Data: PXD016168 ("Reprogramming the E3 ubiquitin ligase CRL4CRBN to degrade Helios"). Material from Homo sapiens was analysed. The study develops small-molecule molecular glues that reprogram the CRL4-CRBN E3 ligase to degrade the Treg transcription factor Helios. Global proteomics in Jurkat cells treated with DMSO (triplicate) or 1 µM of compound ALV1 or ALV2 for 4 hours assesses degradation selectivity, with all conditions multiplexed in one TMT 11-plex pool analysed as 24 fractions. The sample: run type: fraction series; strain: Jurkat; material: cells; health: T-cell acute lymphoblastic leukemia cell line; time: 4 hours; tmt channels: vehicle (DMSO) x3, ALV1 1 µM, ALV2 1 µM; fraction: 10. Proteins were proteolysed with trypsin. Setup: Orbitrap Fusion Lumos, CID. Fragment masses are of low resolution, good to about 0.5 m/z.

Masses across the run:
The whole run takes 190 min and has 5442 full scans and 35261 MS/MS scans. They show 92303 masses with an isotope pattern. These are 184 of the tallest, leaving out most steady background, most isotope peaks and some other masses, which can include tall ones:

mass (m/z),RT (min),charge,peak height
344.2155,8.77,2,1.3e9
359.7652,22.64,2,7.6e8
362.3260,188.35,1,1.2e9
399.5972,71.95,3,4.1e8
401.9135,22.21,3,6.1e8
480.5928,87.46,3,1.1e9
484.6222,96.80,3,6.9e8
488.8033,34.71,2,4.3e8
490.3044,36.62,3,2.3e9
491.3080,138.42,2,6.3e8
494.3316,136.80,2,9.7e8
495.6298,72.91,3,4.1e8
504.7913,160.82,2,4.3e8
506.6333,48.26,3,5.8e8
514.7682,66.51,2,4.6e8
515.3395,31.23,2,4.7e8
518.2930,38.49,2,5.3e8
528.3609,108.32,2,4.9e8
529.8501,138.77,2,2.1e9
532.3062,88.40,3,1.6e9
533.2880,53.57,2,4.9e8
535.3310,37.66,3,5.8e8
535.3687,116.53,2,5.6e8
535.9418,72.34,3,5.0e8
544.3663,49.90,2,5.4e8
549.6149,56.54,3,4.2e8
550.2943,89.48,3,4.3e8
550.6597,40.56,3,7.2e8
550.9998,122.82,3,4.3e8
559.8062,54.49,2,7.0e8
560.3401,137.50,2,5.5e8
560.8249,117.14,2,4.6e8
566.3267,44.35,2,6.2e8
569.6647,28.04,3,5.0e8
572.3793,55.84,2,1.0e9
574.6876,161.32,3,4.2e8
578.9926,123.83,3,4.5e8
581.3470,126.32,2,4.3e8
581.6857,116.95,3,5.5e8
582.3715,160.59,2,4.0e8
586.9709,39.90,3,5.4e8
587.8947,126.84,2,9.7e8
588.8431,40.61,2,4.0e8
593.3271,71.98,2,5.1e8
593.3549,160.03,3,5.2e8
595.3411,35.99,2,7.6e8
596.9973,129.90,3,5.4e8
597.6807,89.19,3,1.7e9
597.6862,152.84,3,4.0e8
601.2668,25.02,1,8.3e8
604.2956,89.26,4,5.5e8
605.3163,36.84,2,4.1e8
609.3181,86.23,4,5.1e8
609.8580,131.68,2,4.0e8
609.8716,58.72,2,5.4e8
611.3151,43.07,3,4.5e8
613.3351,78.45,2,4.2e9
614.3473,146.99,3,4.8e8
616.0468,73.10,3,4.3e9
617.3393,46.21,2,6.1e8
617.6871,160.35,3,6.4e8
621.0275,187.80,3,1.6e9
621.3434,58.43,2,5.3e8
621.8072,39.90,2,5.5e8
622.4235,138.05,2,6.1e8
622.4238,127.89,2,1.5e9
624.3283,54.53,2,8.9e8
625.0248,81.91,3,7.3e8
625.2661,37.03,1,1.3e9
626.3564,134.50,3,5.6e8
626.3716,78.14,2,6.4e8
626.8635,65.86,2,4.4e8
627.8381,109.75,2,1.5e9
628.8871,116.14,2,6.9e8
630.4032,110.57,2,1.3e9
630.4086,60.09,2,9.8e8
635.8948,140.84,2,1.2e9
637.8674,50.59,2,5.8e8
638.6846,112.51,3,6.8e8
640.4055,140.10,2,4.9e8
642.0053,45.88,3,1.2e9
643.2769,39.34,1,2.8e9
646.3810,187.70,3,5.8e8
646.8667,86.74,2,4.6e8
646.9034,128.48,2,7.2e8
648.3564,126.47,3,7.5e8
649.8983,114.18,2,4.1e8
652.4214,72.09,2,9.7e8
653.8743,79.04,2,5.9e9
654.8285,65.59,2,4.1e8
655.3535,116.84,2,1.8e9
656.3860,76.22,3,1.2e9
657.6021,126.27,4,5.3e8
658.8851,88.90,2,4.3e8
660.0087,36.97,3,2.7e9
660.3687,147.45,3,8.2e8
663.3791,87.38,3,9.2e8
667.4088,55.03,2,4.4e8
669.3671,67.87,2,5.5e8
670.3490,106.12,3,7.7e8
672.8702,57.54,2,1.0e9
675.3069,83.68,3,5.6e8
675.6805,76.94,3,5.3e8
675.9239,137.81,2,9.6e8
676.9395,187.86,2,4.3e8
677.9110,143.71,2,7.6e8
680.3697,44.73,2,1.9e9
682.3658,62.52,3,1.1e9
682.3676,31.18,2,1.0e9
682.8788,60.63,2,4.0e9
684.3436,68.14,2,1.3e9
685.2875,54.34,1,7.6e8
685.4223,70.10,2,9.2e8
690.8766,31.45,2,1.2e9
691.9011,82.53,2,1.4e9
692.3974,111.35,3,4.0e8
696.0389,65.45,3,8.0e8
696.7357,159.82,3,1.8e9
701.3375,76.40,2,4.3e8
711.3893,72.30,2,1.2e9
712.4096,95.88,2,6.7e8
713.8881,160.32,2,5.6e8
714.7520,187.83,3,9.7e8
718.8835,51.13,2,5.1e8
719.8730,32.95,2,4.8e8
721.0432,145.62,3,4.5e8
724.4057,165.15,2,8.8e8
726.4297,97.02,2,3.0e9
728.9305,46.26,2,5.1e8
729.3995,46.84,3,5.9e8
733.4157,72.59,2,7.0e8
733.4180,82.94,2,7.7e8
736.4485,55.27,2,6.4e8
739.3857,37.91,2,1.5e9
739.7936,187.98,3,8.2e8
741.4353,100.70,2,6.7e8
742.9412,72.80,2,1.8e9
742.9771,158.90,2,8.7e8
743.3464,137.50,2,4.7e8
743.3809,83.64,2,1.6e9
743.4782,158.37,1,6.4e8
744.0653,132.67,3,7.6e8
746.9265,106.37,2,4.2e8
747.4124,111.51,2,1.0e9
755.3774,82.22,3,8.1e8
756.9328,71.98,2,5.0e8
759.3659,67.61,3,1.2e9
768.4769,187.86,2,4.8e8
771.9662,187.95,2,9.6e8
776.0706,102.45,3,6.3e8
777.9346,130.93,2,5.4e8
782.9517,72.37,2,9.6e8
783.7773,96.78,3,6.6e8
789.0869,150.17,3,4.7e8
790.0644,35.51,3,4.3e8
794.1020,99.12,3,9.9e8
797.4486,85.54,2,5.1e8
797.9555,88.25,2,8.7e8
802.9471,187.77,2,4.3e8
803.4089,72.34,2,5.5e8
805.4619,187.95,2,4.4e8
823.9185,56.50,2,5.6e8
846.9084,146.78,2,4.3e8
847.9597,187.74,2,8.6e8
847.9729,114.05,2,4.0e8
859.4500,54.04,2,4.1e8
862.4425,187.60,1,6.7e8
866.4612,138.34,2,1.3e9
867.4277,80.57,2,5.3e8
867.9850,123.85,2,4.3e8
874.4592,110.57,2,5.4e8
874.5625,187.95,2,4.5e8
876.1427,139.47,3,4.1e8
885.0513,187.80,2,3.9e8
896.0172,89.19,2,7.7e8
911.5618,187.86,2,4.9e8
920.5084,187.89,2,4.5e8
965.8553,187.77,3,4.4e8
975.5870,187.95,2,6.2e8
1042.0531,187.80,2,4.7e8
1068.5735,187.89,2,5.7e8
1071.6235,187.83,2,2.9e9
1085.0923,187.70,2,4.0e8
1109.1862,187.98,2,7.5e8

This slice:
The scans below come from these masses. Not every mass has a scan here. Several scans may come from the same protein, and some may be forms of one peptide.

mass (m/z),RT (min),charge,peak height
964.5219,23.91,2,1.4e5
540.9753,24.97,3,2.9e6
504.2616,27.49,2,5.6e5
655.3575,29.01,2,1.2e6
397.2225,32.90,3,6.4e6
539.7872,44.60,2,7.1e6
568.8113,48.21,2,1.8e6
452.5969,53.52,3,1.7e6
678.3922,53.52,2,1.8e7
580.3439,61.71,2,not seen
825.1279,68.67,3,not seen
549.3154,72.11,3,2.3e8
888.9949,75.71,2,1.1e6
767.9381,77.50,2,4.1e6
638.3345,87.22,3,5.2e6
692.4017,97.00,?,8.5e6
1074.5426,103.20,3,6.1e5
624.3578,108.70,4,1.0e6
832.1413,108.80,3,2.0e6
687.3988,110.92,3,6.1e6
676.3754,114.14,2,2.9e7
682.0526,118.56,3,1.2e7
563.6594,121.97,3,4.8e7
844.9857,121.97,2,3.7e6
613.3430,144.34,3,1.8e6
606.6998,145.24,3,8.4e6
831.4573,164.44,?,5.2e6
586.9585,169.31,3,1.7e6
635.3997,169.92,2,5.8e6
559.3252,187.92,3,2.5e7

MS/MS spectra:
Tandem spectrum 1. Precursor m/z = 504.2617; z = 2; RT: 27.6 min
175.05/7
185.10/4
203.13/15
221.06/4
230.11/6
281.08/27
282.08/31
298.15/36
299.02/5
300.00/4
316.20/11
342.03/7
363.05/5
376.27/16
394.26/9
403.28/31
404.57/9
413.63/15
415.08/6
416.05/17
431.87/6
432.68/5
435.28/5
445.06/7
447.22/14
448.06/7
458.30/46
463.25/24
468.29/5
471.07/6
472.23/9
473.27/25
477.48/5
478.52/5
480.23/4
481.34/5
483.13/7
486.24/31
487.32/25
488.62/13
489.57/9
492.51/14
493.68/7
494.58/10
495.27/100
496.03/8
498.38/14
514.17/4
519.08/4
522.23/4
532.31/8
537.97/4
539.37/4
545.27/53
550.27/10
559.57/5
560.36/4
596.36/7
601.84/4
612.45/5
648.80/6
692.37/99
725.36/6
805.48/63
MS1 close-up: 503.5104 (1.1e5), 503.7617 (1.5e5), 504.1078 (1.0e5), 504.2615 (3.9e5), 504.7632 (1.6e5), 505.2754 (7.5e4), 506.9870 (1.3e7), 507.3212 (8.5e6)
Best match: [TMT6plex]-MPSSSGGR, probability 80%; [TMT6plex]-PMSSSGGR, probability 10%
Fragment matches, assuming the first: y1 175.05, y4 376.27, y5 463.25, y6 550.27, b2 458.30, b3 545.27, y6-H2O 532.31, p-H2O²⁺ 495.27

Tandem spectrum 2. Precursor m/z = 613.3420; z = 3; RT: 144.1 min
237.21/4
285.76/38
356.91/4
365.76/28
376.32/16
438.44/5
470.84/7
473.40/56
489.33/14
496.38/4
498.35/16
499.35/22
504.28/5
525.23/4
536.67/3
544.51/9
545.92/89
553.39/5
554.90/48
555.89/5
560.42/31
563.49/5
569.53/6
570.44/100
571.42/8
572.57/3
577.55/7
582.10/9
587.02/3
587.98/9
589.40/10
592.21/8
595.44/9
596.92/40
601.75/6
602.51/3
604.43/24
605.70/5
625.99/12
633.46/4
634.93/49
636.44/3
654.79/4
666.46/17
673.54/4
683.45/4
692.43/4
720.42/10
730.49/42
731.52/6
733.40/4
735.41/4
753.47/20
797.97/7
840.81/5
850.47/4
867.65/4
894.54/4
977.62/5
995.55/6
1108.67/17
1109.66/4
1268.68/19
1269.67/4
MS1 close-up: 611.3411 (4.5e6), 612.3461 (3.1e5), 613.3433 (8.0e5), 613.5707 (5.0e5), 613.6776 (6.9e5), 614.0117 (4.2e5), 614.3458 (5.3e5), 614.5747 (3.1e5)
Best match: [TMT6plex]-FSSLTETLC[Carbamidomethyl]PPK[TMT6plex], probability 99%
Fragment matches: y1 376.32, y2 473.40, y2²⁺ 237.21, y3 570.44, y3²⁺ 285.76, y4 730.49, y4²⁺ 365.76, y8²⁺ 587.98, b6 894.54, b7 995.55, b7²⁺ 498.35, b8 1108.67, b8²⁺ 554.90, b9 1268.68, b9²⁺ 634.93, b10²⁺ 683.45, y3-NH3 553.39, b7-H2O 977.62, b7-H2O²⁺ 489.33, b8-H2O²⁺ 545.92, b9-H2O²⁺ 625.99, y3 13C 571.42, b8 13C 1109.66, b9 13C 1269.67

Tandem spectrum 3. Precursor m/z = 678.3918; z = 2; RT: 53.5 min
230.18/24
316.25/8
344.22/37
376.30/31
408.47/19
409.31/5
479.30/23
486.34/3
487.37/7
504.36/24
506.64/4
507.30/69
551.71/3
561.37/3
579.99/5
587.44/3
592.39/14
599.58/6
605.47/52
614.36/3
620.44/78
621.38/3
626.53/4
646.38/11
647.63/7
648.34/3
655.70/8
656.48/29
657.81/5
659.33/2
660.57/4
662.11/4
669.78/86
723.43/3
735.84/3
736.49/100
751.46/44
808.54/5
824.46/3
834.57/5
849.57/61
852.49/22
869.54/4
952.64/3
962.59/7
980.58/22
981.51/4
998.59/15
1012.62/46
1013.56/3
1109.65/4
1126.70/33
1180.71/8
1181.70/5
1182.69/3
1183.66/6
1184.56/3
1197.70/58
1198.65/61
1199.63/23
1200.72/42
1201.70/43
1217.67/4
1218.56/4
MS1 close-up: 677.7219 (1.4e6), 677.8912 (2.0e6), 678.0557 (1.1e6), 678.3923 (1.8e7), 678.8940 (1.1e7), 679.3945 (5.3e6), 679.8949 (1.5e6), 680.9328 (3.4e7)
Best match: [TMT6plex]-NYIMTQK[TMT6plex], probability 99%
Fragment matches: y1 376.30, y2 504.36, y3 605.47, y4 736.49, y5 849.57, y6 1012.62, b1 344.22, b2 507.30, b3 620.44, b4 751.46, b5 852.49, b6 980.58, y2-H2O 486.34, y2-NH3 487.37, y3-H2O 587.44, b5-H2O 834.57, b6-H2O 962.59, a1 316.25, a2 479.30, a3 592.39, a4 723.43, a5 824.46, a6 952.64, p-H2O²⁺ 669.78, b3 13C 621.38, b6 13C 981.51, y6 13C 1013.56

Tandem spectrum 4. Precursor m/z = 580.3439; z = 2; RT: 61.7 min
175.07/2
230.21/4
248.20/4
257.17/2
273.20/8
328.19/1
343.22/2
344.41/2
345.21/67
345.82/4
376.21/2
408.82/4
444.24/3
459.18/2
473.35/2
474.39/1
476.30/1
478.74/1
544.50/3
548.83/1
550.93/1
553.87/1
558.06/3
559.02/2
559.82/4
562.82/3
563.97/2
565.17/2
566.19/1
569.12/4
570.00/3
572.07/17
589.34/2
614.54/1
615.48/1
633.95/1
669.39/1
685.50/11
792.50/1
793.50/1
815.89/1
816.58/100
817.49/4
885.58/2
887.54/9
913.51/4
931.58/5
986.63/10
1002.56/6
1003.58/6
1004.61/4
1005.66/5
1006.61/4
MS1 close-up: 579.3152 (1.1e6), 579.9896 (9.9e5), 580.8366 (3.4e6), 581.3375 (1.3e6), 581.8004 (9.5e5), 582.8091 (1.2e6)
Best match: no confident match

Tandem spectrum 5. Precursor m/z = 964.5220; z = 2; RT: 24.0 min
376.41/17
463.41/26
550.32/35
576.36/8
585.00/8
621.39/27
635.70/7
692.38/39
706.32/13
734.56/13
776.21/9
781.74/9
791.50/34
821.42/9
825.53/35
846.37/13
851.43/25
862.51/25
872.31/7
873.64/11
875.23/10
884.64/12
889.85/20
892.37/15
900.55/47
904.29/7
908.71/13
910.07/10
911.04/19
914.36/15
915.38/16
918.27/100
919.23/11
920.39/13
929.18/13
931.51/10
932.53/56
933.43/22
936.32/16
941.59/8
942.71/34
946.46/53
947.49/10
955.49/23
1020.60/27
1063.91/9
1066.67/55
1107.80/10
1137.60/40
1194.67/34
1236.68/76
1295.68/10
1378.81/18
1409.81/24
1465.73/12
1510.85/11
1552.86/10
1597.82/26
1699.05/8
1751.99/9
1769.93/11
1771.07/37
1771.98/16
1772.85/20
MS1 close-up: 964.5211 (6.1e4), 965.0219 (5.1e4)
Best match: [TMT6plex]-TSTGSASSSAAVAASSK[TMT6plex], probability 99%
Fragment matches: y1 376.41, y2 463.41, y3 550.32, y4 621.39, y5 692.38, y6 791.50, y7 862.51, y9 1020.60, y11 1194.67, y14 1409.81, y15 1510.85, y16 1597.82, b4 576.36, b7 821.42, b10 1066.67, b11 1137.60, b12 1236.68, b14 1378.81, b15 1465.73, b16 1552.86, a6 706.32, p-H2O²⁺ 955.49

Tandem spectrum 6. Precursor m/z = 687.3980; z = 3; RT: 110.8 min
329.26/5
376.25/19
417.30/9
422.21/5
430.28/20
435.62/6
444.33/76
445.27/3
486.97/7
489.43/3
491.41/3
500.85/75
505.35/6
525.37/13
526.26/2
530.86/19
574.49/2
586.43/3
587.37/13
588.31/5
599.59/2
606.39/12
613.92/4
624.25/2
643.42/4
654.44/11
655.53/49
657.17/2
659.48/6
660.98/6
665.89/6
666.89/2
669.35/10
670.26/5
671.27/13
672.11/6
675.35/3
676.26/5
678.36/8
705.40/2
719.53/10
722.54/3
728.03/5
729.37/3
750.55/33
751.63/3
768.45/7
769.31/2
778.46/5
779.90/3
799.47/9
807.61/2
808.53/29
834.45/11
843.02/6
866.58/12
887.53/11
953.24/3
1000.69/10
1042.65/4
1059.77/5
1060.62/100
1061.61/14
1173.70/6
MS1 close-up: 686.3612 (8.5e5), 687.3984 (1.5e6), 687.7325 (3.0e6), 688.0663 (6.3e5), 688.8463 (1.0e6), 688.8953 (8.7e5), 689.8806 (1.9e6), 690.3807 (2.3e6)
Best match: [TMT6plex]-VPVPQHLPEDLTEK[TMT6plex], probability 99%
Fragment matches: y1 376.25, y2 505.35, y3 606.39, y4 719.53, y5 834.45, y7 1060.62, y7²⁺ 530.86, y8 1173.70, y8²⁺ 587.37, y11²⁺ 768.45, y13²⁺ 866.58, b1 329.26, b3 525.37, b5 750.55, b6 887.53, b6²⁺ 444.33, b7 1000.69, b7²⁺ 500.85, b9²⁺ 613.92, b10²⁺ 671.27, b11²⁺ 728.03, b12²⁺ 778.46, b13²⁺ 843.02, a5 722.54, b3 13C 526.26, b5 13C 751.63, y7 13C 1061.61

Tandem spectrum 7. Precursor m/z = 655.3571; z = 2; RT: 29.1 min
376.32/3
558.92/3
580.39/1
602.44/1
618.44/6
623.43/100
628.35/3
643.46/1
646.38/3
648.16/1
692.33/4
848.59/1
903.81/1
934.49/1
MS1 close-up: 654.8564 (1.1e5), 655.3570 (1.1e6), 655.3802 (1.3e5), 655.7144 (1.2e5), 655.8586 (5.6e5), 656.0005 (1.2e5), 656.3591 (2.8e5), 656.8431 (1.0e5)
Best match: [TMT6plex]-EM[Oxidation]ADLEK[TMT6plex], probability 75%; [TMT6plex]-EM[Oxidation]GEIEK[TMT6plex], probability 15%
Fragment matches, assuming the first: y1 376.32, y3 618.44, b4 692.33, p-H2O²⁺ 646.38

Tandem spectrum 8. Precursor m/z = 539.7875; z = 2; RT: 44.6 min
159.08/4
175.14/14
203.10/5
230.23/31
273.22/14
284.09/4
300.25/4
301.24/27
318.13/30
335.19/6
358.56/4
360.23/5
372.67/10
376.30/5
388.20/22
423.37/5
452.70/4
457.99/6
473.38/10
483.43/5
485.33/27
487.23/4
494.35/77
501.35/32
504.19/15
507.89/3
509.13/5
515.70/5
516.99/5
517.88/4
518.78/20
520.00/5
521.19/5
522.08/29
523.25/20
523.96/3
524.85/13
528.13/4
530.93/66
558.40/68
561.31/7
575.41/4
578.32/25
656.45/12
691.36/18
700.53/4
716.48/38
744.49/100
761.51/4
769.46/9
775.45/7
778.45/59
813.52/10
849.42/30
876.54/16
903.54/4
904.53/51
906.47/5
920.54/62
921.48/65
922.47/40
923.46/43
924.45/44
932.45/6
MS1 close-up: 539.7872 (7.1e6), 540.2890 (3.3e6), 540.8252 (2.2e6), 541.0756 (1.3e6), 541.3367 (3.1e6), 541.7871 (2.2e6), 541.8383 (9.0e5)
Best match: [TMT6plex]-ASLGWC[Carbamidomethyl]R, probability 99%
Fragment matches: y1 175.14, y2 335.19, y3 521.19, y4 578.32, y5 691.36, y6 778.45, b1 301.24, b2 388.20, b3 501.35, b4 558.40, b5 744.49, b6 904.53, y2-NH3 318.13, y3-NH3 504.19, y4-NH3 561.31, b3-H2O 483.43, a1 273.22, a2 360.23, a3 473.38, a6 876.54, p-H2O²⁺ 530.93, immonium W 159.08

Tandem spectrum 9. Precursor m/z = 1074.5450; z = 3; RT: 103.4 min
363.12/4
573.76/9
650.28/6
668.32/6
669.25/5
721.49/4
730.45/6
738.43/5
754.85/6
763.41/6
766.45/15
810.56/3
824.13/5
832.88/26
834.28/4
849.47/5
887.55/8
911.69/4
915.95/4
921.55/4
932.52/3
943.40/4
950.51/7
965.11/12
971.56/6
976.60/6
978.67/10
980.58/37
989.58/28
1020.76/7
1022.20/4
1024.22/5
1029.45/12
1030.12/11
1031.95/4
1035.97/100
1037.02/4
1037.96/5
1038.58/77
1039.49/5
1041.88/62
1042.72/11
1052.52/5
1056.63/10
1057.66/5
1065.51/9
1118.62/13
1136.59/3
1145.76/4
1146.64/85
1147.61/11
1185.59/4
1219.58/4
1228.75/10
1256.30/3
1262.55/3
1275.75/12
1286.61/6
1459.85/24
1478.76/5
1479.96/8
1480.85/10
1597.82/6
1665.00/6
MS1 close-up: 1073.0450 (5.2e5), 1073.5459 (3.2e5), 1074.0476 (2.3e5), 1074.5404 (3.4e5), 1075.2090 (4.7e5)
Best match: [TMT6plex]-GGPTSHPSPVPPPASS[Phospho]PSPLSGSALC[Carbamidomethyl]GGK[TMT6plex], probability 80%; [TMT6plex]-GGPTSHPSPVPPPAS[Phospho]SPSPLSGSALC[Carbamidomethyl]GGK[TMT6plex], probability 15%
Fragment matches, assuming the first: y4 650.28, y5 763.41, y7 921.55, y8 978.67, y9 1065.51, y11 1275.75, y13 1459.85, y13²⁺ 730.45, y19²⁺ 1038.58, y21²⁺ 1136.59, y23²⁺ 1228.75, b6 766.45, b8 950.51, b10 1146.64, b10²⁺ 573.76, b14²⁺ 754.85, b25²⁺ 1286.61, y19-H3PO4²⁺ 989.58, b16-H3PO4 1665.00, b18-H2O²⁺ 965.11, b23-H3PO4²⁺ 1145.76, b23-H2O²⁺ 1185.59, a6 738.43, a10 1118.62, a14 1480.85, b16-H3PO4²⁺ or y24-H3PO4³⁺ 832.88, b20-H3PO4²⁺ or y19-NH3²⁺ 1030.12, p-H3PO4³⁺ 1041.88, b10 13C 1147.61

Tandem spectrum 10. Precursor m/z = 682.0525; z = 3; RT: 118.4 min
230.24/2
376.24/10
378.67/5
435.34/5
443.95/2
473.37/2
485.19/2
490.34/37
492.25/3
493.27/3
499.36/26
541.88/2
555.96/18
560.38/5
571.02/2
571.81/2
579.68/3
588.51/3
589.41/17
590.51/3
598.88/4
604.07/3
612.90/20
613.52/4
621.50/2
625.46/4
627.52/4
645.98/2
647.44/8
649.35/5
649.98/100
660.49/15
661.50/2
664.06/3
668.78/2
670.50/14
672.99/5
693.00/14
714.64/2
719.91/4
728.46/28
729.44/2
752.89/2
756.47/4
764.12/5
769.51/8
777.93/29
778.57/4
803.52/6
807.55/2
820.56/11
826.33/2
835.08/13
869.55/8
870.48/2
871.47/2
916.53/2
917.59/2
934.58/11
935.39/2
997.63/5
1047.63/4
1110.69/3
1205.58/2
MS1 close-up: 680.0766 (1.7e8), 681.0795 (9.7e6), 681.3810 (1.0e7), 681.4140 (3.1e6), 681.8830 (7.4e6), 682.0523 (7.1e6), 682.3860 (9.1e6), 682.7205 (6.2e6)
Best match: [TMT6plex]-FLHEIQLNC[Carbamidomethyl]AVNK[TMT6plex], probability 99%
Fragment matches: y1 376.24, y3 589.41, y4 660.49, y5 820.56, y6 934.58, y7 1047.63, y8²⁺ 588.51, b3 627.52, b4 756.47, b5 869.55, b5²⁺ 435.34, b6 997.63, b6²⁺ 499.36, b7 1110.69, b7²⁺ 555.96, b8²⁺ 612.90, b9²⁺ 693.00, y5-NH3 803.52, y2 or b2 490.34, b10²⁺ or a4 728.46, y11²⁺ or b11²⁺ 777.93, y3 13C 590.51, y4 13C 661.50, b5 13C 870.48, y6 13C 935.39

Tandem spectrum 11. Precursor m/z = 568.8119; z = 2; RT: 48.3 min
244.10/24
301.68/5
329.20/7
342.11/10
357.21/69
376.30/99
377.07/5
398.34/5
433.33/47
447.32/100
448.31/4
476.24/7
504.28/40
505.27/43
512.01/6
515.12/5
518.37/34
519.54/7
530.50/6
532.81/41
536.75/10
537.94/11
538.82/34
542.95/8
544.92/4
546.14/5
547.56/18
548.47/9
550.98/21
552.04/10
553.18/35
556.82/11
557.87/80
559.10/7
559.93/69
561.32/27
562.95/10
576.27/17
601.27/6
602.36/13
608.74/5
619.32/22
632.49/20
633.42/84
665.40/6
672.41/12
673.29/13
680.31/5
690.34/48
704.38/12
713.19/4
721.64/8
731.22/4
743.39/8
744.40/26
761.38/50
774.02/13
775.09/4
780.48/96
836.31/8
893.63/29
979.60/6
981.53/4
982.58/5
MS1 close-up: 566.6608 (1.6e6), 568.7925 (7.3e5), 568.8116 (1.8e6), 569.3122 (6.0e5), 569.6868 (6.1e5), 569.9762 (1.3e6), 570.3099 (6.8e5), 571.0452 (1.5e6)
Best match: NELFDAAK[TMT6plex], probability 99%
Fragment matches: y1 376.30, y2 447.32, y3 518.37, y4 633.42, y5 780.48, y6 893.63, y7²⁺ 512.01, b2 244.10, b3 357.21, b4 504.28, b5 619.32, b6 690.34, b7 761.38, b5-H2O 601.27, b5-NH3 602.36, b6-H2O 672.41, b6-NH3 673.29, b7-H2O 743.39, b7-NH3 744.40, a3 329.20, a4 476.24, p-H2O²⁺ 559.93, y2 13C 448.31, y3 13C 519.54

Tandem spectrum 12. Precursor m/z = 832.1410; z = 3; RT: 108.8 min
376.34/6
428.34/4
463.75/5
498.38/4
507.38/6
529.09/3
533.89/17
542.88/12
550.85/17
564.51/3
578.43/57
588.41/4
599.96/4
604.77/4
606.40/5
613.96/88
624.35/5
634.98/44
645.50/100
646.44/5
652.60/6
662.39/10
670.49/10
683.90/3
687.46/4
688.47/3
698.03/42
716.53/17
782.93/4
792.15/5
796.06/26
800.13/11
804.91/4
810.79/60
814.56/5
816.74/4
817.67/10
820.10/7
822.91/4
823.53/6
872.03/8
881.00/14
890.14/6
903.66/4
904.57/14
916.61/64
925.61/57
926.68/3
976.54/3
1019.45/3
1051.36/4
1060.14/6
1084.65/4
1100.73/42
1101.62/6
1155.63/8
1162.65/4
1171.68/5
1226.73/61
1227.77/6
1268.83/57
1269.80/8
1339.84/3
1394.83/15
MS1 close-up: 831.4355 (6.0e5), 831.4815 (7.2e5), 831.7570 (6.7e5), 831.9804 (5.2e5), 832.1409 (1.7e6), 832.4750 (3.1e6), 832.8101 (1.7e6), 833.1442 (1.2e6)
Best match: [TMT6plex]-IFLHDASAAAPAPVSTAPATK[TMT6plex], probability 99%
Fragment matches: y1 376.34, y4 645.50, y5 716.53, y6 817.67, y7 904.57, y9 1100.73, y9²⁺ 550.85, y10 1171.68, y11 1268.83, y11²⁺ 634.98, y12 1339.84, y12²⁺ 670.49, b5²⁺ 428.34, b7²⁺ 507.38, b8 1084.65, b8²⁺ 542.88, b9 1155.63, b9²⁺ 578.43, b10 1226.73, b10²⁺ 613.96, b11²⁺ 662.39, b12 1394.83, b12²⁺ 698.03, b14²⁺ 796.06, b16²⁺ 890.14, b17²⁺ 925.61, b20²⁺ 1060.14, b8-H2O²⁺ 533.89, b16-H2O²⁺ 881.00, b17-H2O²⁺ 916.61, y4 13C 646.44, y9 13C 1101.62, b10 13C 1227.77, y11 13C 1269.80

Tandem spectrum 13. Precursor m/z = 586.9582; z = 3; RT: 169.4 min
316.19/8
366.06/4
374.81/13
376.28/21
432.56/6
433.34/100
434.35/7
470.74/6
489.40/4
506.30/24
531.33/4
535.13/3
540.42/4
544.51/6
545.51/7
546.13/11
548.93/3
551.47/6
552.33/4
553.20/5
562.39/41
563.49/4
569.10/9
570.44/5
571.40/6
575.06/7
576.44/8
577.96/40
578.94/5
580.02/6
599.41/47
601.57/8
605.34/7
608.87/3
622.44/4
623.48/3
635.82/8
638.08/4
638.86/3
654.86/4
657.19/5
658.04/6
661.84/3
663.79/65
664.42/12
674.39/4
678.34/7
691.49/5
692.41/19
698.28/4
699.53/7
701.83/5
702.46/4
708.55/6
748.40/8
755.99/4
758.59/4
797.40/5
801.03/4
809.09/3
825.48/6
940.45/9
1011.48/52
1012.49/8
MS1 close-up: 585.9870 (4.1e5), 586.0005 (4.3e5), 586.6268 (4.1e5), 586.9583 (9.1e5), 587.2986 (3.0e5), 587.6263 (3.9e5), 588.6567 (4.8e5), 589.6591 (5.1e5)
Best match: [TMT6plex]-MMDAFDAWEGK[TMT6plex], probability 99%
Fragment matches: y1 376.28, y2 433.34, y3 562.39, y4 748.40, y4²⁺ 374.81, b4 678.34, b5 825.48, b6 940.45, b7 1011.48, b7²⁺ 506.30, b8²⁺ 599.41, b9²⁺ 663.79, b10²⁺ 692.41, y2 13C 434.35, y3 13C 563.49, b7 13C 1012.49

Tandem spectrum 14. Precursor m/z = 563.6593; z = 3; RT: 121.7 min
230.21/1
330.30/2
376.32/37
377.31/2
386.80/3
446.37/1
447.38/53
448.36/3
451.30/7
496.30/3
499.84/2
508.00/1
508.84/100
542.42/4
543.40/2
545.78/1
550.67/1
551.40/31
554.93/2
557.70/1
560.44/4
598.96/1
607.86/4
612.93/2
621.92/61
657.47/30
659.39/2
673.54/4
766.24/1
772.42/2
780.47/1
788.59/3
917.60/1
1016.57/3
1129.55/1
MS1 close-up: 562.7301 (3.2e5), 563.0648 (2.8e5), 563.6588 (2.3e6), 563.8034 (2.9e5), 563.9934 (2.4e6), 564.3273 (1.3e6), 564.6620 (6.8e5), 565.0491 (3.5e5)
Best match: [TMT6plex]-EHYLEDILAK[TMT6plex], probability 99%
Fragment matches: y1 376.32, y2 447.38, y3 560.44, y4 673.54, y5 788.59, y6 917.60, b2 496.30, b3 659.39, b4 772.42, b4²⁺ 386.80, b5²⁺ 451.30, b6 1016.57, b6²⁺ 508.84, b8²⁺ 621.92, b9²⁺ 657.47, y3-H2O 542.42, y1 13C 377.31, y2 13C 448.36, y3-H2O 13C 543.40

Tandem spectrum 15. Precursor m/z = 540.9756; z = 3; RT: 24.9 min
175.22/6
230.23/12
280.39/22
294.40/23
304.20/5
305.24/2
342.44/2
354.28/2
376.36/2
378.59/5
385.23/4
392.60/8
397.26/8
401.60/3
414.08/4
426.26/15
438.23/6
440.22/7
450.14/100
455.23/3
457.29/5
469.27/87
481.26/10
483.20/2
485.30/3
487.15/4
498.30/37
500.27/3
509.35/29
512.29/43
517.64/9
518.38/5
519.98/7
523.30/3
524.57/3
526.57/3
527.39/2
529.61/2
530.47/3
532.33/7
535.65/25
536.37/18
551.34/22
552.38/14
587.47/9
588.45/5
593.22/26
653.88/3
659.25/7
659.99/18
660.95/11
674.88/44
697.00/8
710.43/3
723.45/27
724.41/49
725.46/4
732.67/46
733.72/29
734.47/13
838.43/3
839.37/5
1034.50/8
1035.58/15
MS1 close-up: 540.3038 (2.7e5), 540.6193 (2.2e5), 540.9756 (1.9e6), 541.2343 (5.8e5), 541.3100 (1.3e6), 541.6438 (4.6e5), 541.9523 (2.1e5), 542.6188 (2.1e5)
Best match: [TMT6plex]-K[TMT6plex]PVDGDNYVR, probability 99%
Fragment matches: y1 175.22, y4 551.34, y6 723.45, y7 838.43, y8²⁺ 469.27, y9 1034.50, y9²⁺ 517.64, b1 587.47, b1²⁺ 294.40, b4²⁺ 450.14, b7²⁺ 593.22

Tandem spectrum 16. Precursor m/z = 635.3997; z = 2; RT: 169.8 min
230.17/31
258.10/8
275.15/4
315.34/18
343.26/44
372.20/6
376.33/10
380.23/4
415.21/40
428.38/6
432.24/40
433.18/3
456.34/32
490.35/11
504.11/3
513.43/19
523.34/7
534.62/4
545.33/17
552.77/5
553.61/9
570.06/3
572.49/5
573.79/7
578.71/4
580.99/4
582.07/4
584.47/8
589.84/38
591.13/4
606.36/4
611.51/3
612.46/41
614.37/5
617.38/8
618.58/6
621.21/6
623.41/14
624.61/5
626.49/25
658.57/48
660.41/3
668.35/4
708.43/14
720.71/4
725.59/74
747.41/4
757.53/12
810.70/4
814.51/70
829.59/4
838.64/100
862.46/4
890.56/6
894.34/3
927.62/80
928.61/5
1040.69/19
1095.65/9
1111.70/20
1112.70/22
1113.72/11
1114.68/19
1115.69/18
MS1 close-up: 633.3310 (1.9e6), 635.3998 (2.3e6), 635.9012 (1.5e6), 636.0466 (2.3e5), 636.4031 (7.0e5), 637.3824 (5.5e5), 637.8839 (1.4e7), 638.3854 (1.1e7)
Best match: [TMT6plex]-LLGVLIPC[Carbamidomethyl]R, probability 99%
Fragment matches: y3 432.24, y4 545.33, y5 658.57, y6 757.53, y7 814.51, y8 927.62, b1 343.26, b2 456.34, b3 513.43, b4 612.46, b5 725.59, b6 838.64, b8 1095.65, y3-NH3 415.21, a1 315.34, a2 428.38, a4 584.47, a6 810.70, p-H2O²⁺ 626.49, y3 13C 433.18, y8 13C 928.61

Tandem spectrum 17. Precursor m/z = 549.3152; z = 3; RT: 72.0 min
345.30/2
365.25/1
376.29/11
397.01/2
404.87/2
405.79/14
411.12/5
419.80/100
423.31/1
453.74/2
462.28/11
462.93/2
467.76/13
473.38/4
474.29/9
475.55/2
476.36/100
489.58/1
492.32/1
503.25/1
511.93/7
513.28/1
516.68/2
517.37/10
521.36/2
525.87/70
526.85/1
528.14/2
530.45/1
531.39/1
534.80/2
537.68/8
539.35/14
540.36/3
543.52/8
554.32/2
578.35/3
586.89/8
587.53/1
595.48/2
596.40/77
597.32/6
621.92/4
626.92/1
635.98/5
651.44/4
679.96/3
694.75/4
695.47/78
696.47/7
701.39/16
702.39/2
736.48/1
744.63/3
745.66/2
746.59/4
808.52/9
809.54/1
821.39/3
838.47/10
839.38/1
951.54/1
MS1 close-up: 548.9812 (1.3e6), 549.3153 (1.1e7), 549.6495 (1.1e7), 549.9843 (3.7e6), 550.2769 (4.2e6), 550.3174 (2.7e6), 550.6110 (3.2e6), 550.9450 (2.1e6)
Best match: [TMT6plex]-EDLNHLVGYK[TMT6plex], probability 98%
Fragment matches: y1 376.29, y2 539.35, y3 596.40, y4 695.47, y5 808.52, y6²⁺ 473.38, y8²⁺ 586.89, b2 474.29, b4 701.39, b5 838.47, b5²⁺ 419.80, b6 951.54, b6²⁺ 476.36, b7²⁺ 525.87, b8²⁺ 554.32, b5-NH3 821.39, p-H2O³⁺ 543.52, y2 13C 540.36, y3 13C 597.32, y4 13C 696.47, b4 13C 702.39, y5 13C 809.54, b5 13C 839.38

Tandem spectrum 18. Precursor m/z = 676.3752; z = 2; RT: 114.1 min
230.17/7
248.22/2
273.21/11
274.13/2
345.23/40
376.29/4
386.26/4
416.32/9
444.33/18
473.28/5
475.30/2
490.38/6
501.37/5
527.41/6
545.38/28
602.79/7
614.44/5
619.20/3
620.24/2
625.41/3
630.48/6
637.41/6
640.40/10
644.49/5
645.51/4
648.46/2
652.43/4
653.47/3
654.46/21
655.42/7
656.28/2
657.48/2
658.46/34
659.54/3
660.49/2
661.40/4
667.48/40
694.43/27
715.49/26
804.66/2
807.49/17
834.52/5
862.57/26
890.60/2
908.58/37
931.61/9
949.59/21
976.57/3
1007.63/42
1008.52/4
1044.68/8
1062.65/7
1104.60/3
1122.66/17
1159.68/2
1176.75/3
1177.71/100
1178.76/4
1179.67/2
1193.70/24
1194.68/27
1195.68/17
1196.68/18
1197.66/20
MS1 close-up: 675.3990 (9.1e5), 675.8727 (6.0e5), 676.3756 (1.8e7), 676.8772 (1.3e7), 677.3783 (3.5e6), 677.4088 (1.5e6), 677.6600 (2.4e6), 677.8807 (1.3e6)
Best match: [TMT6plex]-DVTIGFSLDR, probability 99%
Fragment matches: y4 490.38, y5 637.41, y6 694.43, y7 807.49, y8 908.58, y9 1007.63, b1 345.23, b2 444.33, b3 545.38, b4 658.46, b5 715.49, b6 862.57, b7 949.59, b8 1062.65, b9 1177.71, y2-NH3 273.21, y3-NH3 386.26, y4-NH3 473.28, y8-H2O 890.60, b3-H2O 527.41, b4-H2O 640.40, b7-H2O 931.61, b8-H2O 1044.68, b9-H2O 1159.68, a2 416.32, a4 630.48, a6 834.52, p-H2O²⁺ 667.48, b4 13C 659.54, y9 13C 1008.52, b9 13C 1178.76

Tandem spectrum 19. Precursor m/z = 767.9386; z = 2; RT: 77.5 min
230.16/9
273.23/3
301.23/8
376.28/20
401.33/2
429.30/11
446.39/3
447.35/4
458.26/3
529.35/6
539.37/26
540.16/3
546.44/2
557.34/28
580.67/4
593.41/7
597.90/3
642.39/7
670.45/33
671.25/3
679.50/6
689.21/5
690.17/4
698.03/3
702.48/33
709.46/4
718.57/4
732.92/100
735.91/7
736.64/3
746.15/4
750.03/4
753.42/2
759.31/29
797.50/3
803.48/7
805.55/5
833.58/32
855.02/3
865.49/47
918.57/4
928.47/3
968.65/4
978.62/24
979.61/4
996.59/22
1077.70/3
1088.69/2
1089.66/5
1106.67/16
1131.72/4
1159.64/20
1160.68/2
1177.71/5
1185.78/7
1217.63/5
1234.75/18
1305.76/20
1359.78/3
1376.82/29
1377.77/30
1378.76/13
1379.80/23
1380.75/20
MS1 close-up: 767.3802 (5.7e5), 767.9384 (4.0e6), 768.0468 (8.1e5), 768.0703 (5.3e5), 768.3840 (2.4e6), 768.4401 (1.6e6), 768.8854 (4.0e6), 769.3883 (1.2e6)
Best match: [TMT6plex]-AQQLYYYK[TMT6plex], probability 99%
Fragment matches: y1 376.28, y3 702.48, y4 865.49, y5 978.62, y6 1106.67, y7 1234.75, b1 301.23, b2 429.30, b3 557.34, b4 670.45, b5 833.58, b6 996.59, b7 1159.64, y6-H2O 1088.69, y6-NH3 1089.66, y7-NH3 1217.63, a1 273.23, a2 401.33, a3 529.35, a5 805.55, a6 968.65, a7 1131.72, y2 or b3-H2O 539.37, p-H2O²⁺ 759.31, b7 13C 1160.68

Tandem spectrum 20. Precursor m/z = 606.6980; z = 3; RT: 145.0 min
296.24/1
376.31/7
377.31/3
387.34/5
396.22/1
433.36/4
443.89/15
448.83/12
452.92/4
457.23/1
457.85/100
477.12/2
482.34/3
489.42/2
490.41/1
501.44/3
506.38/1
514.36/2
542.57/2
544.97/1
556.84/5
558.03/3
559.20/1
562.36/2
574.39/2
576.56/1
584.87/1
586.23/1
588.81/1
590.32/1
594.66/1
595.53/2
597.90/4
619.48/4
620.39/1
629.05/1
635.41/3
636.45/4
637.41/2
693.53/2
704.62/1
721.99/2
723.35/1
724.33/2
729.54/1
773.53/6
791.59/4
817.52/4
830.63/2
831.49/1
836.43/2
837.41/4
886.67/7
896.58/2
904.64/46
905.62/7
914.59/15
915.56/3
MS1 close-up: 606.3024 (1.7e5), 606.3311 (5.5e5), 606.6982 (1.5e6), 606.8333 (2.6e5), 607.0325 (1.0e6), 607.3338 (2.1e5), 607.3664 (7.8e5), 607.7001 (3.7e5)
Best match: [TMT6plex]-YIVVSLPPTGEGK[TMT6plex], probability 99%
Fragment matches: y1 376.31, y2 433.36, y3 562.36, y4 619.48, y6 817.52, y7 914.59, y7²⁺ 457.85, y8²⁺ 514.36, b5 791.59, b6 904.64, b6²⁺ 452.92, b7²⁺ 501.44, y7-H2O 896.58, y7-H2O²⁺ 448.83, b5-H2O 773.53, b6-H2O 886.67, b6-H2O²⁺ 443.89, y4 13C 620.39, b6 13C 905.62, y7 13C 915.56

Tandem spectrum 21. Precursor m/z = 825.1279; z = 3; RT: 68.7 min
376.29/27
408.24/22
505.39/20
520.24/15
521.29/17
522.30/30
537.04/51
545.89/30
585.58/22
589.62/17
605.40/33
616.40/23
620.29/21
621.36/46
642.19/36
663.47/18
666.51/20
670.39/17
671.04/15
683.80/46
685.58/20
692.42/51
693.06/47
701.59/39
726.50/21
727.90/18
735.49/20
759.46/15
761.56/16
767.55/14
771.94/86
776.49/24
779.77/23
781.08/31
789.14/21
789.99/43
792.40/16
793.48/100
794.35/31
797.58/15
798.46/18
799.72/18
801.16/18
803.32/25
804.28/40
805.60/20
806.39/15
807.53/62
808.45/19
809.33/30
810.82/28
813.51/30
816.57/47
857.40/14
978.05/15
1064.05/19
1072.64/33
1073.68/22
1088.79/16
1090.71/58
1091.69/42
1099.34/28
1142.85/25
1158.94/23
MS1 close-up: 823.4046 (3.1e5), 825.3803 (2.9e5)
Best match: [TMT6plex]-K[TMT6plex]IDGAEPLTPEETEEK[TMT6plex], probability 99%
Fragment matches: y1 376.29, y2 505.39, y4 735.49, y7 1090.71, y7²⁺ 545.89, y10²⁺ 701.59, b3²⁺ 408.24, b6 1072.64, b6²⁺ 537.04, b7²⁺ 585.58, b8²⁺ 642.19, b9²⁺ 692.42, b11²⁺ 805.60, y3-H2O 616.40, b3-NH3 798.46, b6 13C 1073.68, y7 13C 1091.69

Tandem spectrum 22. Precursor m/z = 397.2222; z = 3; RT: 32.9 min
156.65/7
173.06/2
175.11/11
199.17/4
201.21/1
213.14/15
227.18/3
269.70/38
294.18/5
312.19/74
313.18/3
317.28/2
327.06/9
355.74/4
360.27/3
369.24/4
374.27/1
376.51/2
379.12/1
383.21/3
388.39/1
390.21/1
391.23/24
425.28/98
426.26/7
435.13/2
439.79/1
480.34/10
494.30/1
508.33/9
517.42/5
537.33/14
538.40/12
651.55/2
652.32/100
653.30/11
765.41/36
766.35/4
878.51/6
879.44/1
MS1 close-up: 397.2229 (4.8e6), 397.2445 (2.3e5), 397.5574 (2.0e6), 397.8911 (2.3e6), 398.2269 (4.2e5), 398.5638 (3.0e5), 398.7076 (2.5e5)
Best match: [TMT6plex]-SYGDILHR, probability 99%
Fragment matches: y1 175.11, y2 312.19, y2²⁺ 156.65, y3 425.28, y4²⁺ 269.70, y6²⁺ 355.74, b1 317.28, b2 480.34, b3 537.33, b4 652.32, b5 765.41, b5²⁺ 383.21, b6 878.51, b7²⁺ 508.33, y2-H2O 294.18, y5²⁺ or b4²⁺ 327.06, p-H2O³⁺ 391.23, y3 13C 426.26, b5 13C 766.35, b6 13C 879.44

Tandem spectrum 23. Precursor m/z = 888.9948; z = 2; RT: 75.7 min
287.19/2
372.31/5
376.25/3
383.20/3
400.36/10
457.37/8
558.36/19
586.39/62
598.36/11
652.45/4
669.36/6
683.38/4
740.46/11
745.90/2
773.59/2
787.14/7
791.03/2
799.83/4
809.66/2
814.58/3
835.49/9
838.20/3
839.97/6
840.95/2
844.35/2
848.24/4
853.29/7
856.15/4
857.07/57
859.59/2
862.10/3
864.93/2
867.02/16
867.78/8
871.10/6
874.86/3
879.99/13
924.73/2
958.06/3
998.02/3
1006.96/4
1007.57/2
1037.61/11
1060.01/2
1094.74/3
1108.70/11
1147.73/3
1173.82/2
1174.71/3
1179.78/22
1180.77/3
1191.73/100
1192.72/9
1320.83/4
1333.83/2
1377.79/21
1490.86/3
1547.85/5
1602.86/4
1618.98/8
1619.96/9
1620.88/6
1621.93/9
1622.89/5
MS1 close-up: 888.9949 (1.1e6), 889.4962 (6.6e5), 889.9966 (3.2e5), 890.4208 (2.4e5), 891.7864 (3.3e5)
Best match: [TMT6plex]-GLGEPGPSLAAPTPGAR, probability 99%
Fragment matches: y6 598.36, y7 669.36, y12 1094.74, y13 1191.73, y14 1320.83, y16 1490.86, y16²⁺ 745.90, b1 287.19, b3 457.37, b4 586.39, b5 683.38, b10 1108.70, b11 1179.78, b16 1602.86, y9-H2O 835.49, y13-H2O 1173.82, y13-NH3 1174.71, a2 372.31, a4 558.36, a7 809.66, b2 or y4 400.36, y8 or b6 740.46, y11 or b9 1037.61, y15 or b13 1377.79, p-H2O²⁺ 879.99, b11 13C 1180.77, y13 13C 1192.72

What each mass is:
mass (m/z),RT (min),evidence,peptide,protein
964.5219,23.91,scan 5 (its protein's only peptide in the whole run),[TMT6plex]-TSTGSASSSAAVAASSK[TMT6plex],CLIP2 (rests on one peptide)
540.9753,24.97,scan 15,[TMT6plex]-K[TMT6plex]PVDGDNYVR,RICTOR
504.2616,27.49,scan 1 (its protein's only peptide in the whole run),[TMT6plex]-MPSSSGGR (uncertain),"NME6, if the peptide is right (rests on one peptide)"
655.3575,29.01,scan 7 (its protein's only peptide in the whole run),[TMT6plex]-EM[Oxidation]ADLEK[TMT6plex] (uncertain),"COMMD5, if the peptide is right (rests on one peptide)"
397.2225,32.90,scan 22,[TMT6plex]-SYGDILHR,INTS10
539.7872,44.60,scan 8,[TMT6plex]-ASLGWC[Carbamidomethyl]R,POGK
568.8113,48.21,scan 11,NELFDAAK[TMT6plex],DHX30
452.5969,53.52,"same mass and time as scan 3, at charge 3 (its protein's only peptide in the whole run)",[TMT6plex]-NYIMTQK[TMT6plex],HSD17B7 (rests on one peptide)
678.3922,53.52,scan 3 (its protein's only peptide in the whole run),[TMT6plex]-NYIMTQK[TMT6plex],HSD17B7 (rests on one peptide)
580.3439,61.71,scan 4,unknown,-
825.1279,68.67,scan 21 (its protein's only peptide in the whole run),[TMT6plex]-K[TMT6plex]IDGAEPLTPEETEEK[TMT6plex],SMARCA1 (rests on one peptide)
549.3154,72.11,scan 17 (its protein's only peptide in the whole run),[TMT6plex]-EDLNHLVGYK[TMT6plex],NUDT15 (rests on one peptide)
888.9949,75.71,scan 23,[TMT6plex]-GLGEPGPSLAAPTPGAR,TNRC18
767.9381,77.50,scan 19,[TMT6plex]-AQQLYYYK[TMT6plex],ARHGAP25
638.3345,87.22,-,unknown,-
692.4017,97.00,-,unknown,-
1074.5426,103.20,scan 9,[TMT6plex]-GGPTSHPSPVPPPASS[Phospho]PSPLSGSALC[Carbamidomethyl]GGK[TMT6plex] (site uncertain),TAF6
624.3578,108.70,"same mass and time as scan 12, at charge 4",[TMT6plex]-IFLHDASAAAPAPVSTAPATK[TMT6plex],TNRC18
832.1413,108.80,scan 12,[TMT6plex]-IFLHDASAAAPAPVSTAPATK[TMT6plex],TNRC18
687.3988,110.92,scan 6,[TMT6plex]-VPVPQHLPEDLTEK[TMT6plex],POGK
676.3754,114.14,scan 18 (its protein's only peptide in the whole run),[TMT6plex]-DVTIGFSLDR,GPR107 (rests on one peptide)
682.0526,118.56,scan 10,[TMT6plex]-FLHEIQLNC[Carbamidomethyl]AVNK[TMT6plex],ARHGAP25
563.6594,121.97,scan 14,[TMT6plex]-EHYLEDILAK[TMT6plex],DHX30
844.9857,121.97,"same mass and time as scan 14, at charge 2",[TMT6plex]-EHYLEDILAK[TMT6plex],DHX30
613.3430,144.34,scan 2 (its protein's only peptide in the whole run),[TMT6plex]-FSSLTETLC[Carbamidomethyl]PPK[TMT6plex],LYSMD3 (rests on one peptide)
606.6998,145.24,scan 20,[TMT6plex]-YIVVSLPPTGEGK[TMT6plex],TAF6
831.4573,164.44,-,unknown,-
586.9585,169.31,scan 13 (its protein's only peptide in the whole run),[TMT6plex]-MMDAFDAWEGK[TMT6plex],KCTD18 (rests on one peptide)
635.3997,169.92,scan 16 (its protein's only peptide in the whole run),[TMT6plex]-LLGVLIPC[Carbamidomethyl]R,PDP2 (rests on one peptide)
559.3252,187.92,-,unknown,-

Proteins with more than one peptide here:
- Scans 6 and 8: 2 peptides of Pogo transposable element with KRAB domain (POGK, Q9P215). These scans cover residues 305-311 and 325-338 of its 609 residues.
- Scans 9 and 20: 2 peptides of Transcription initiation factor TFIID subunit 6 (TAF6, P49848). These scans cover residues 606-647 of its 677 residues.
- Scans 10 and 19: 2 peptides of Rho GTPase-activating protein 25 (ARHGAP25, P42331). These scans cover residues 72-79 and 294-306 of its 645 residues.
- Scans 11 and 14: 2 peptides of ATP-dependent RNA helicase DHX30 (DHX30, Q7L2E3). These scans cover residues 131-138 and 620-629 of its 1194 residues.
- Scans 12 and 23: 2 peptides of Trinucleotide repeat-containing gene 18 protein (TNRC18, O15417). These scans cover residues 1935-1951 and 2002-2022 of its 2968 residues.